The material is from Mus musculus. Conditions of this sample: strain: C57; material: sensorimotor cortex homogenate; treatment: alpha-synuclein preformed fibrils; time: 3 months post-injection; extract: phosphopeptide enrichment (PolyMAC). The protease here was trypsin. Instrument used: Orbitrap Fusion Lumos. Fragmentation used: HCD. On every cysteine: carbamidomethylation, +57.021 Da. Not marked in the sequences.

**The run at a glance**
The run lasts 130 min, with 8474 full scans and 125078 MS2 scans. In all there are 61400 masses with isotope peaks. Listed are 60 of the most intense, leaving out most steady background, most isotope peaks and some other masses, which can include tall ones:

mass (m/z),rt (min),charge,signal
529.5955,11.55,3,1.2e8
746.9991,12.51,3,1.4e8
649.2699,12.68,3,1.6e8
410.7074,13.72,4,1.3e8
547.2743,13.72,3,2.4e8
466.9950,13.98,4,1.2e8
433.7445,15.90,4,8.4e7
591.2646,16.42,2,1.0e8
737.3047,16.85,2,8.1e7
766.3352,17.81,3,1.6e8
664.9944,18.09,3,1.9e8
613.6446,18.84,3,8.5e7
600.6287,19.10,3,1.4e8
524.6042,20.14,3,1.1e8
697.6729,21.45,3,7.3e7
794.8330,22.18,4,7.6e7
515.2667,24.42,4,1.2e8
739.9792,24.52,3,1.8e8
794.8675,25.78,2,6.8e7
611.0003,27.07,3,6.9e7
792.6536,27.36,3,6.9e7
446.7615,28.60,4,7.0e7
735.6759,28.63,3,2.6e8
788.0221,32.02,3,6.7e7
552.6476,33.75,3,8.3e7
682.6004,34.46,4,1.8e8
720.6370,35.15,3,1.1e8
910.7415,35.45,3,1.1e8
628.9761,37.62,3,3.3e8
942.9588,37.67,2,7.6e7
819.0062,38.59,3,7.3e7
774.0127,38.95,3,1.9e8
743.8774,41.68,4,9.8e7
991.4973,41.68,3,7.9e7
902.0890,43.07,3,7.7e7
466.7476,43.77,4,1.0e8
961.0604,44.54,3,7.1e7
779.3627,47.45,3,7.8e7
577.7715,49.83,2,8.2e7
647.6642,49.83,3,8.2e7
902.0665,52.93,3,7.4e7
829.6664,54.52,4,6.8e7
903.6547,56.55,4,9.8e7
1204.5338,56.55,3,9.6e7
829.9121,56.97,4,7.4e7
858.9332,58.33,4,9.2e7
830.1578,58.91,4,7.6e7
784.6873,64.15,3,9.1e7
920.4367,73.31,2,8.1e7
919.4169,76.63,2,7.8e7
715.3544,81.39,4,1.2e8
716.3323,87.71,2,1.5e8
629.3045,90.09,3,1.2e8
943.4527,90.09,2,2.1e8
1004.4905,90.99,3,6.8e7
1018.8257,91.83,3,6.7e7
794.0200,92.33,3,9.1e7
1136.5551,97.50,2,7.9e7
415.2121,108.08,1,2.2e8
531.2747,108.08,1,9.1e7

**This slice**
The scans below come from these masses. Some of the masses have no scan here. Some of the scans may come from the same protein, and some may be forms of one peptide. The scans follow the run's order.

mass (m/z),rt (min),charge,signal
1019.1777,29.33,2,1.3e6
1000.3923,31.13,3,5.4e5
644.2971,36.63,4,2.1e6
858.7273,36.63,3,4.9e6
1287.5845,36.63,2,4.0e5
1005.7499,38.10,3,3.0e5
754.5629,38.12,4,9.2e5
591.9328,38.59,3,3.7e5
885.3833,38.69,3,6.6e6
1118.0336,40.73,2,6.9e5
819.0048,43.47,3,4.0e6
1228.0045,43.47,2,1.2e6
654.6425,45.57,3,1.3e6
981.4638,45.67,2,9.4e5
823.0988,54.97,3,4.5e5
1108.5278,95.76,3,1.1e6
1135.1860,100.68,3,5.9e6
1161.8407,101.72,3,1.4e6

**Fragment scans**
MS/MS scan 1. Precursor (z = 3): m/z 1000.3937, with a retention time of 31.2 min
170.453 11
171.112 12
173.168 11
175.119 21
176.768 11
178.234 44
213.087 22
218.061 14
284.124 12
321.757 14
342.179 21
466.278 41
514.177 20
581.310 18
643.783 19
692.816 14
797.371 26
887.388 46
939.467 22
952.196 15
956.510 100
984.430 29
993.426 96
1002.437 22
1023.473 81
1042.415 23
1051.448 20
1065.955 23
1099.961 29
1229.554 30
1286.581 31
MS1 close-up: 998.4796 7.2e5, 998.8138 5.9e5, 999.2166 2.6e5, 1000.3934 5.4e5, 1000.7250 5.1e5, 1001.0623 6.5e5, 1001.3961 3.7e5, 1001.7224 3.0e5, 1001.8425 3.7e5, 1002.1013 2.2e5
Suggested sequence: GLNGCDSPDPDADDSVGHS(+79.97)PESEDKYR
ID confidence: fairly confident, 90%
What each peak is:
175.119	y1
466.278	y3
581.310	y4
797.371	y6
1023.473	y8
1042.415	y18²⁺
171.112	b2
342.179	b4
1229.554	y10-H3PO4
1286.581	y11-H3PO4
643.783	y11-H3PO4²⁺
887.388	y16-H3PO4²⁺
993.426	y18-H3PO4²⁺
213.087	int PD
218.061	int GC
284.124	int PDA
514.177	int PDADD

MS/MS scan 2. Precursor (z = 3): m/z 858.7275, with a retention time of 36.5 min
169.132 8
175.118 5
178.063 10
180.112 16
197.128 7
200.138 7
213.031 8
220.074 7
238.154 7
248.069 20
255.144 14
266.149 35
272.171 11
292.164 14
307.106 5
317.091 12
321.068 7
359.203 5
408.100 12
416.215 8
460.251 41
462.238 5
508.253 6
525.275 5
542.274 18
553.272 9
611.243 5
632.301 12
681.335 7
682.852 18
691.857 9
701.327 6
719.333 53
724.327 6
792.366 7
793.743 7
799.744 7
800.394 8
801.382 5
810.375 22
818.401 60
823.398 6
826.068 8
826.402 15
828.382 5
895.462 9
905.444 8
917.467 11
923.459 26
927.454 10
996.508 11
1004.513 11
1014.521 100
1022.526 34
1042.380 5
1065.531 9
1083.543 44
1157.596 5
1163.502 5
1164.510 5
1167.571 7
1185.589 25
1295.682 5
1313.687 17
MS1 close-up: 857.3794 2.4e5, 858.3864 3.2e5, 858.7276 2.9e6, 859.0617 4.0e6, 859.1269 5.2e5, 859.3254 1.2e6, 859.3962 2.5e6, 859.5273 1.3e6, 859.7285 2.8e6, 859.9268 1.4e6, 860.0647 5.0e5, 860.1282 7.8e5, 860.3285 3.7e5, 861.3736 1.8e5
Suggested sequence: AKTDHGAEIVY(+79.97)KS(+79.97)PVVSGDTSPR
ID confidence: confident, 99%
What each peak is:
175.118	y1
272.171	y2
359.203	y3
460.251	y4
632.301	y6
719.333	y7
818.401	y8
917.467	y9
1014.521	y10
200.138	b2
416.215	b4
553.272	b5
681.335	b7
810.375	b8
923.459	b9
462.238	b9²⁺
1022.526	b10
255.144	y2-NH3
701.327	y7-H2O
800.394	y8-H2O
996.508	y10-H2O
1083.543	y11-H3PO4
1163.502	y11-H2O
542.274	y11-H3PO4²⁺
792.366	b8-H2O
905.444	b9-H2O
1004.513	b10-H2O
525.275	a5
895.462	a9
826.068	prec-H3PO4³⁺
169.132	int PV-CO
197.128	int PV
826.402	prec-H3PO4³⁺ M+1
1164.510	y11-H2O M+1

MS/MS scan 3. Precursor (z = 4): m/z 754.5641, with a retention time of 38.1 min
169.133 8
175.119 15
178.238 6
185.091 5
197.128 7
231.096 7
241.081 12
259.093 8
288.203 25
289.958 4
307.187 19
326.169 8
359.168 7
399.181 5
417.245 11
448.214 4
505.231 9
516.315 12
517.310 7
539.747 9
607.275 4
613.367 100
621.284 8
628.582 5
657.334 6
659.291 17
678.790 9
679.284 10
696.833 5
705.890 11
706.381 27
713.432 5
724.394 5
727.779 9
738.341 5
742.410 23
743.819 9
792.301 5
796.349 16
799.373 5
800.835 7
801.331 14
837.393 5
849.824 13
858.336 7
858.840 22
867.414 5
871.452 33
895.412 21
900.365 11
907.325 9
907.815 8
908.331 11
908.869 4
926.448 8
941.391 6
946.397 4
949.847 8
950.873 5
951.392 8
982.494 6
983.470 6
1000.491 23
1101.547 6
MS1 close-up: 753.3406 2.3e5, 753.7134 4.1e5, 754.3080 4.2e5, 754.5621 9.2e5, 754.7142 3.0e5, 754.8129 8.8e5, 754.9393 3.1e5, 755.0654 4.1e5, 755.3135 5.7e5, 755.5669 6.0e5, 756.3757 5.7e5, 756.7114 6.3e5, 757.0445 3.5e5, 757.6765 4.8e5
Suggested sequence: SDRYHHVNS(+79.97)YDEDDTTEEEPVEIR
ID confidence: confident, 99%
What each peak is:
175.119	y1
288.203	y2
417.245	y3
516.315	y4
613.367	y5
307.187	y5²⁺
742.410	y6
871.452	y7
1000.491	y8
1101.547	y9
359.168	b3
659.291	b5
796.349	b6
895.412	b7
448.214	b7²⁺
505.231	b8²⁺
727.779	b11²⁺
792.301	b12²⁺
907.325	b14²⁺
724.394	y6-H2O
982.494	y8-H2O
983.470	y8-NH3
539.747	b9-H3PO4²⁺
621.284	b10-H3PO4²⁺
678.790	b11-H3PO4²⁺
858.336	b14-H3PO4²⁺
908.869	b15-H3PO4²⁺
169.133	int PV-CO
197.128	int PV
231.096	int TE
241.081	int EE-H2O
259.093	int EE
326.169	int EPV

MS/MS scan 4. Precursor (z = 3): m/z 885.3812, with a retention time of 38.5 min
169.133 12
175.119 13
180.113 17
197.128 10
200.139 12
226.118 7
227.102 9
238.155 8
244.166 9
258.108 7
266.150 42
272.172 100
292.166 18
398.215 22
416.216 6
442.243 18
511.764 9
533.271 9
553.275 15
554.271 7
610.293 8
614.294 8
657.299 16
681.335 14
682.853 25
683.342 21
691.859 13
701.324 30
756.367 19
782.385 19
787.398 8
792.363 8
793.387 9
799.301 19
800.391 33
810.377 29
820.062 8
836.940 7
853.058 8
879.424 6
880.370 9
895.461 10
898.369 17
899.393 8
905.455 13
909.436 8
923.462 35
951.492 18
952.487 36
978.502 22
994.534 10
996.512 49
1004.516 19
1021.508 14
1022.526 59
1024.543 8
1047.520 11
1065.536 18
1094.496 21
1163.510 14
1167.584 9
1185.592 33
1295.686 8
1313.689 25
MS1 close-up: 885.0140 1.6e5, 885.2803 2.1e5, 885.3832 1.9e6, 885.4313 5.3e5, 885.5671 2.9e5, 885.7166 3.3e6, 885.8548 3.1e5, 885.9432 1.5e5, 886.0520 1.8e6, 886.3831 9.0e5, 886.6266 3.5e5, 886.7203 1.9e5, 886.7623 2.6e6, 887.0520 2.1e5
Relative to scan 2, this peptide measures about 79.96 Da heavier. Shared peaks include that scan's b4, b5, b7, b8, b9, b10, y1 and y2. Shifted by that mass: scan 2's y7 to 799.301, y8 to 898.369, y10 to 1094.496.
Suggested sequence: AKTDHGAEIVY(+79.97)KS(+79.97)PVVSGDTS(+79.97)PR
ID confidence: leaning, 80%
Lower-ranked matches: another sequence or form (doubtful, 20%)
What each peak is:
175.119	y1
272.172	y2
799.301	y7
898.369	y8
1094.496	y10
200.139	b2
416.216	b4
553.275	b5
610.293	b6
681.335	b7
810.377	b8
923.462	b9
1022.526	b10
511.764	b10²⁺
442.243	y4-H3PO4
614.294	y6-H3PO4
701.324	y7-H3PO4
800.391	y8-H3PO4
880.370	y8-H2O
996.512	y10-H3PO4
1163.510	y11-H3PO4
792.363	b8-H2O
905.455	b9-H2O
1004.516	b10-H2O
782.385	a8
895.461	a9
994.534	a10
169.133	int PV-CO
197.128	int PV
258.108	int GAE

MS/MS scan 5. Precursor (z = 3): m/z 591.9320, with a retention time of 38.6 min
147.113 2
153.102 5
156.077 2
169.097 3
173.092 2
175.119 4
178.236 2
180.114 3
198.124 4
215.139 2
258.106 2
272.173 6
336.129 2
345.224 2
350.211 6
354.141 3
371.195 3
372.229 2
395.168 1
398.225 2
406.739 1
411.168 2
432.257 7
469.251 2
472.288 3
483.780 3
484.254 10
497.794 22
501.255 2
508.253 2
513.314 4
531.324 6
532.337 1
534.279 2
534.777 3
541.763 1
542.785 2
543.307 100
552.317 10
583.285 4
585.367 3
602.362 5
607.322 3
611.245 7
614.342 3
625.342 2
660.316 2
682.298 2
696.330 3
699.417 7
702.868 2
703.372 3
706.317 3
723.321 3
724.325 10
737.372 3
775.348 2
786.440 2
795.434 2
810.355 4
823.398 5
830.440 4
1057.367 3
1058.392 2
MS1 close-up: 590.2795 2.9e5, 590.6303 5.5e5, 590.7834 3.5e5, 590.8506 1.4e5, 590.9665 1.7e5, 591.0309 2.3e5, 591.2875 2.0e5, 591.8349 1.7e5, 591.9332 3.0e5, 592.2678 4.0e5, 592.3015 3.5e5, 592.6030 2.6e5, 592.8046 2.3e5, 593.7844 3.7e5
Suggested sequence: DSS(+79.97)PSRDYSPAVSGLR
ID confidence: fairly confident, 90%
Lower-ranked matches: DS(+79.97)SPSRDYSPAVSGLR (doubtful, 5%)
What each peak is for the first candidate:
175.119	y1
345.224	y3
432.257	y4
531.324	y5
602.362	y6
699.417	y7
350.211	y7²⁺
786.440	y8
702.868	y13²⁺
513.314	y5-H2O
737.372	y14-H3PO4²⁺
1057.367	b9-H2O
703.372	y13²⁺ M+1

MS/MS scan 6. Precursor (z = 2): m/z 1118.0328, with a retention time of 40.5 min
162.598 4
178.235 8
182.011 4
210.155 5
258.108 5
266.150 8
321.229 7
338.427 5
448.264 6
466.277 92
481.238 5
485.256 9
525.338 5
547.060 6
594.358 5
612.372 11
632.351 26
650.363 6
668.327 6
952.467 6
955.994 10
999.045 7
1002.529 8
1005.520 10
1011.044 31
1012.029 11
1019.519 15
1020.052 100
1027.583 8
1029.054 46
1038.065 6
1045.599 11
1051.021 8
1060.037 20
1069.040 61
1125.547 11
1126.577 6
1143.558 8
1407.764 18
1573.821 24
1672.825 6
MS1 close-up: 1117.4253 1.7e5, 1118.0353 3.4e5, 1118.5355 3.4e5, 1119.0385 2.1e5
Suggested sequence: KPLSVSPS(+79.97)TDGLRS(+79.97)PSPPPR
ID confidence: doubtful, 20%
Lower-ranked matches: KPLSVSPS(+79.97)TDGLRSPS(+79.97)PPPR (doubtful, 15%); KPLSVSPSTDGLRS(+79.97)PS(+79.97)PPPR (doubtful, 15%); KPLSVSPST(+79.97)DGLRS(+79.97)PSPPPR (doubtful, 15%); another sequence or form (doubtful, 35%)
What each peak is for the first candidate:
466.277	y4
650.363	y6
1143.558	y10
525.338	b5
612.372	b6
448.264	y4-H2O
632.351	y6-H2O
1045.599	y10-H3PO4
1125.547	y10-H2O
321.229	b3-H2O
594.358	b6-H2O
1069.040	prec-H3PO4²⁺

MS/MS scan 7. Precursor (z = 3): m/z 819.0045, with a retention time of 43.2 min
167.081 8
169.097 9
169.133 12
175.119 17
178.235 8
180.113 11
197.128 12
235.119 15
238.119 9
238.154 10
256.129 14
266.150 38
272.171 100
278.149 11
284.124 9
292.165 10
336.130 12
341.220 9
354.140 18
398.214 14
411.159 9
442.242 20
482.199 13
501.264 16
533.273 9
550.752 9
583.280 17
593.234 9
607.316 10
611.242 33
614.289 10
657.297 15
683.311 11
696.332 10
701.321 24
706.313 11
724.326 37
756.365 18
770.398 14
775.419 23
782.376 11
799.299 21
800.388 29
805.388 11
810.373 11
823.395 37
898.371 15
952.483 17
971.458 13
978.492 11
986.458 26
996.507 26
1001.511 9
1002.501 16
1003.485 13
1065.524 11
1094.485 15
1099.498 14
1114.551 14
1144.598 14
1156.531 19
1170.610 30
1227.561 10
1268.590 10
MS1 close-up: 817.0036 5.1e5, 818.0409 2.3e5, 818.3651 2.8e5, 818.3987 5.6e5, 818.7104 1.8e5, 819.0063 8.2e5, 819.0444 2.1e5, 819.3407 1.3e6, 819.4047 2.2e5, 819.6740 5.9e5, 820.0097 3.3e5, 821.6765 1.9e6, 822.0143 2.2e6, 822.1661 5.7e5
Suggested sequence: TDHGAEIVY(+79.97)KS(+79.97)PVVSGDTS(+79.97)PR
ID confidence: fairly confident, 90%
Lower-ranked matches: TDHGAEIVY(+79.97)KS(+79.97)PVVSGDT(+79.97)SPR (doubtful, 5%)
What each peak is for the first candidate:
175.119	y1
272.171	y2
799.299	y7
898.371	y8
1094.485	y10
354.140	b3
411.159	b4
482.199	b5
611.242	b6
724.326	b7
823.395	b8
442.242	y4-H3PO4
614.289	y6-H3PO4
701.321	y7-H3PO4
800.388	y8-H3PO4
996.507	y10-H3PO4
336.130	b3-H2O
593.234	b6-H2O
706.313	b7-H2O
805.388	b8-H2O
696.332	a7
169.133	int PV-CO
197.128	int PV

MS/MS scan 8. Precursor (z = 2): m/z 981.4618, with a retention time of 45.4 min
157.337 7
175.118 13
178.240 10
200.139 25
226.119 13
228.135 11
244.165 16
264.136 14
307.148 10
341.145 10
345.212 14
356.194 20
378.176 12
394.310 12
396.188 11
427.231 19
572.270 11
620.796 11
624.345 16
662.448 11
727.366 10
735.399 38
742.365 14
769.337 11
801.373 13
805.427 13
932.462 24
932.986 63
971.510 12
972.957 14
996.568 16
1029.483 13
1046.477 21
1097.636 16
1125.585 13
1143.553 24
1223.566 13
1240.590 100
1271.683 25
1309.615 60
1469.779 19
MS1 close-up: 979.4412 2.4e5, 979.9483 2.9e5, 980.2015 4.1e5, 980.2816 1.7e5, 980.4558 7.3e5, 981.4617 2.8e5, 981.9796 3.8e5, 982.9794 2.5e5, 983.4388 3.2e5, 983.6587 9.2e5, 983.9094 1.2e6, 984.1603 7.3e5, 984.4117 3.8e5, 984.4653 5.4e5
Suggested sequence: NIQAKS(+79.97)PPPMNLGMNNR
ID confidence: confident, 99%
What each peak is:
175.118	y1
1046.477	y9
1143.553	y10
572.270	y10²⁺
1240.590	y11
620.796	y11²⁺
228.135	b2
356.194	b3
427.231	b4
1223.566	y11-NH3
1309.615	y12-H3PO4
624.345	b6-H3PO4
801.373	b7-H2O
200.139	a2
932.462	prec-H3PO4²⁺
972.957	prec-NH3²⁺

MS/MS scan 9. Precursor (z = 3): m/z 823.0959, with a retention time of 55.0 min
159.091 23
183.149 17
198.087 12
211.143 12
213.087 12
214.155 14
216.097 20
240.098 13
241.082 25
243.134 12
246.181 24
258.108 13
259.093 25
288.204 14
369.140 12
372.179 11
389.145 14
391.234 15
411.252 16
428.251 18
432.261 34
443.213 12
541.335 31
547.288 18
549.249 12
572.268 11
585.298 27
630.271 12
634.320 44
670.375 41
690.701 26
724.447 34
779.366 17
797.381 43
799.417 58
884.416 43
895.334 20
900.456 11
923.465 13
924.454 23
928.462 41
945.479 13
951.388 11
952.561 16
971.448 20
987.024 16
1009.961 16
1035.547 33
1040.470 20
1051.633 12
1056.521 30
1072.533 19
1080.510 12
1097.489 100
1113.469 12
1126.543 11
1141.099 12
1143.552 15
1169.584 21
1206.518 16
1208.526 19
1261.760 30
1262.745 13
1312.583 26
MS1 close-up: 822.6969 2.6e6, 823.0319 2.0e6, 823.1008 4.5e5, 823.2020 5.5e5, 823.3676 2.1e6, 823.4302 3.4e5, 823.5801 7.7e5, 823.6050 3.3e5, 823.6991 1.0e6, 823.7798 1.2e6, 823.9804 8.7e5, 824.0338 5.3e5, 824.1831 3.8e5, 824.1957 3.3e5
Suggested sequence: RS(+79.97)SSGEAGTPPVPIVVEPARPGVK
ID confidence: doubtful, 15%
Lower-ranked matches: RSS(+79.97)SGEAGTPPVPIVVEPARPGVK (doubtful, 15%); RSSS(+79.97)GEAGTPPVPIVVEPARPGVK (doubtful, 15%); RSSSGEAGT(+79.97)PPVPIVVEPARPGVK (doubtful, 15%); another sequence or form (tentative, 40%)
What each peak is for the first candidate:
246.181	y2
724.447	y7
952.561	y9
1051.633	y10
1261.760	y12
1206.518	b12
369.140	b7-H2O²⁺
895.334	b9-H2O

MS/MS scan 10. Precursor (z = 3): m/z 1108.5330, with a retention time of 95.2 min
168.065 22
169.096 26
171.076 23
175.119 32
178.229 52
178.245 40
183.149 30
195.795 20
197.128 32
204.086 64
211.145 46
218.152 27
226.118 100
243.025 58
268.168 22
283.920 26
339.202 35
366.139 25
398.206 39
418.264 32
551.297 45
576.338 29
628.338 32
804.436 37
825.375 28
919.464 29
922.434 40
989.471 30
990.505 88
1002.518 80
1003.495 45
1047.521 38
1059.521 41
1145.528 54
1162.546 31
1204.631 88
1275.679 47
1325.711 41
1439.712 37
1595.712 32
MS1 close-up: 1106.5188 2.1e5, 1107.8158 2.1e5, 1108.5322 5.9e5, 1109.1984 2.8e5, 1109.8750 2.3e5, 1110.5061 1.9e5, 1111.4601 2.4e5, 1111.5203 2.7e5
Suggested sequence: HLSNVSS(+79.97)TGSIDMVDSPQLATLADEVSASLAK
ID confidence: doubtful, 25%
Lower-ranked matches: HLSNVS(+79.97)STGSIDMVDSPQLATLADEVSASLAK (doubtful, 20%); HLSNVSSTGS(+79.97)IDMVDSPQLATLADEVSASLAK (doubtful, 20%); HLSNVSST(+79.97)GSIDMVDSPQLATLADEVSASLAK (doubtful, 10%); another sequence or form (doubtful, 25%)
What each peak is for the first candidate:
218.152	y2
418.264	y4
576.338	y6
804.436	y8
919.464	y9
990.505	y10
1204.631	y12
1275.679	y13
551.297	b5
339.202	int PQL

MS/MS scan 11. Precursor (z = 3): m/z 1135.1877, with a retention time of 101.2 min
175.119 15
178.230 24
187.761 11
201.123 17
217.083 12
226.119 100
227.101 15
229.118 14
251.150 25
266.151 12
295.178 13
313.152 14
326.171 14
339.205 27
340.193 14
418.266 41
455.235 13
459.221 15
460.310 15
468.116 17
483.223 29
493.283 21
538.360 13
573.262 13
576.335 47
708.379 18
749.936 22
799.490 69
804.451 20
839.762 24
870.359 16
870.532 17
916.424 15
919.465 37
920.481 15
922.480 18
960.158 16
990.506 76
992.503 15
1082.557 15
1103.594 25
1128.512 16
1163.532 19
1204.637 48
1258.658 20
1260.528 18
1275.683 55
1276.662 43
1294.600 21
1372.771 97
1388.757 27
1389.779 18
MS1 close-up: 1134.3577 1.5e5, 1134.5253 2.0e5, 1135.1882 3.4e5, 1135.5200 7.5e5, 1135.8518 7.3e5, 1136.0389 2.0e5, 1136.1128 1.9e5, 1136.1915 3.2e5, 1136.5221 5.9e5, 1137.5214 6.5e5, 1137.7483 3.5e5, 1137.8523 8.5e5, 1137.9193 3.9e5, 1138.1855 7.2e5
Suggested sequence: HLSNVS(+79.97)STGS(+79.97)IDMVDSPQLATLADEVSASLAK
ID confidence: doubtful, 10%
Lower-ranked matches: HLSNVS(+79.97)S(+79.97)TGSIDMVDSPQLATLADEVSASLAK (doubtful, 10%); HLS(+79.97)NVS(+79.97)STGSIDMVDSPQLATLADEVSASLAK (doubtful, 10%); HLS(+79.97)NVSS(+79.97)TGSIDMVDSPQLATLADEVSASLAK (doubtful, 5%); another sequence or form (leaning, 65%)
What each peak is for the first candidate:
418.266	y4
576.335	y6
804.451	y8
919.465	y9
990.506	y10
1103.594	y11
1204.637	y12
1275.683	y13
1388.757	y14
251.150	b2
201.123	y2-NH3
1258.658	y13-NH3
573.262	b11-H3PO4²⁺
1260.528	b12-H3PO4
313.152	int SPQ
339.205	int PQL

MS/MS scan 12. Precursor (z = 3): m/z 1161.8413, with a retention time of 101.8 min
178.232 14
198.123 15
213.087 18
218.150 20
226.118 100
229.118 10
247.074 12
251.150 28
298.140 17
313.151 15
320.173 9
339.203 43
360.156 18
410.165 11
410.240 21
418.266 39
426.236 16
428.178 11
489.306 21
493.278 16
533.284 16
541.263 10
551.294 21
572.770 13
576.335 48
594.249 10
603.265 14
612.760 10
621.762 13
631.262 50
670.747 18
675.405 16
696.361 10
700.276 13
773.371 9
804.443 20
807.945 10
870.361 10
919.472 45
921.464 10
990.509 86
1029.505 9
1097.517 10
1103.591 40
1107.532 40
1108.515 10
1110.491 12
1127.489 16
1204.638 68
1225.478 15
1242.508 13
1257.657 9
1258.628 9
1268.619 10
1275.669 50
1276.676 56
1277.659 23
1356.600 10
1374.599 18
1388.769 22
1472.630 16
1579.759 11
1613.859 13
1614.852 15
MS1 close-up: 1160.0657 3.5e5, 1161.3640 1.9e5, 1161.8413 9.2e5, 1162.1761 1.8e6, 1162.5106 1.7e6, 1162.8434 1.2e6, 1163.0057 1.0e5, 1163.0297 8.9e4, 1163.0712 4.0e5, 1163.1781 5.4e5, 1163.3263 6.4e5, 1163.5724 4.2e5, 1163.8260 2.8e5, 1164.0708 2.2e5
Suggested sequence: HLS(+79.97)NVS(+79.97)STGS(+79.97)IDMVDSPQLATLADEVSASLAK
ID confidence: doubtful, 20%
Lower-ranked matches: HLS(+79.97)NVS(+79.97)S(+79.97)TGSIDMVDSPQLATLADEVSASLAK (doubtful, 15%); HLS(+79.97)NVSS(+79.97)TGS(+79.97)IDMVDSPQLATLADEVSASLAK (doubtful, 15%); HLS(+79.97)NVS(+79.97)ST(+79.97)GSIDMVDSPQLATLADEVSASLAK (doubtful, 10%); another sequence or form (tentative, 40%)
What each peak is for the first candidate:
218.150	y2
418.266	y4
489.306	y5
576.335	y6
675.405	y7
804.443	y8
919.472	y9
990.509	y10
1103.591	y11
1204.638	y12
1275.669	y13
1388.769	y14
1613.859	y16
251.150	b2
631.262	b5
1257.657	y13-H2O
320.173	b3-H3PO4
533.284	b5-H3PO4
700.276	b6-H3PO4
1225.478	b11-H3PO4
670.747	b12-H3PO4²⁺
603.265	a5
198.123	int PQ-CO
226.118	int PQ
229.118	int ID
247.074	int DM
313.151	int SPQ
339.203	int PQL
360.156	int IDM
410.240	int PQLA
426.236	int SPQL
428.178	int DSPQ
1276.676	y13 M+1
1614.852	y16 M+1

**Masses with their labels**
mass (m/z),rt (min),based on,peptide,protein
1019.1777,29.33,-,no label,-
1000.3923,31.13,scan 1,GLNGCDSPDPDADDSVGHS(+79.97)PESEDKYR,Mef2c
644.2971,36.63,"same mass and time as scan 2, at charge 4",AKTDHGAEIVY(+79.97)KS(+79.97)PVVSGDTSPR,Mapt
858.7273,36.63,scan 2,AKTDHGAEIVY(+79.97)KS(+79.97)PVVSGDTSPR,Mapt
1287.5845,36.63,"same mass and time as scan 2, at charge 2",AKTDHGAEIVY(+79.97)KS(+79.97)PVVSGDTSPR,Mapt
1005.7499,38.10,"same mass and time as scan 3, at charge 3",SDRYHHVNS(+79.97)YDEDDTTEEEPVEIR,Mast1
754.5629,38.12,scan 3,SDRYHHVNS(+79.97)YDEDDTTEEEPVEIR,Mast1
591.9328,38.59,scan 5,DSS(+79.97)PSRDYSPAVSGLR (site uncertain),Mast1
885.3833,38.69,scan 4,AKTDHGAEIVY(+79.97)KS(+79.97)PVVSGDTS(+79.97)PR (uncertain),"Mapt, if the peptide is right"
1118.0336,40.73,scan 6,KPLSVSPS(+79.97)TDGLRS(+79.97)PSPPPR (only a guess),"Sorbs2 (or a close relative), if the peptide is right"
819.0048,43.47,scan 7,TDHGAEIVY(+79.97)KS(+79.97)PVVSGDTS(+79.97)PR (site uncertain),Mapt
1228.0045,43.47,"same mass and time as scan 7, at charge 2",TDHGAEIVY(+79.97)KS(+79.97)PVVSGDTS(+79.97)PR (site uncertain),Mapt
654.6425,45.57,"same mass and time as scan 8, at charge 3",NIQAKS(+79.97)PPPMNLGMNNR,Mef2c
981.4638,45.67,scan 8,NIQAKS(+79.97)PPPMNLGMNNR,Mef2c
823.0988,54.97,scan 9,RS(+79.97)SSGEAGTPPVPIVVEPARPGVK (only a guess),"Mast1, if the peptide is right"
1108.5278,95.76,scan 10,HLSNVSS(+79.97)TGSIDMVDSPQLATLADEVSASLAK (only a guess),"Mapt, if the peptide is right"
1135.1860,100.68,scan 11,HLSNVS(+79.97)STGS(+79.97)IDMVDSPQLATLADEVSASLAK (only a guess),"Mapt, if the peptide is right"
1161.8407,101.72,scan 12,HLS(+79.97)NVS(+79.97)STGS(+79.97)IDMVDSPQLATLADEVSASLAK (only a guess),"Mapt, if the peptide is right"

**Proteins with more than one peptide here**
- Scans 1 and 8: 2 peptides of Myocyte-specific enhancer factor 2C (Mef2c, Q8CFN5). These scans cover residues 92-118 and 235-251 of its 474 residues.
- Scans 2 and 7: 2 peptides of Microtubule-associated protein tau (Mapt, P10637). These scans cover residues 676-698 of its 733 residues. Scans 4, 10, 11 and 12 may belong here too.
- Scans 3 and 5: 2 peptides of Microtubule-associated serine/threonine-protein kinase 1 (Mast1, Q9R1L5). These scans cover residues 681-704 and 952-967 of its 1570 residues. Scan 9 may belong here too.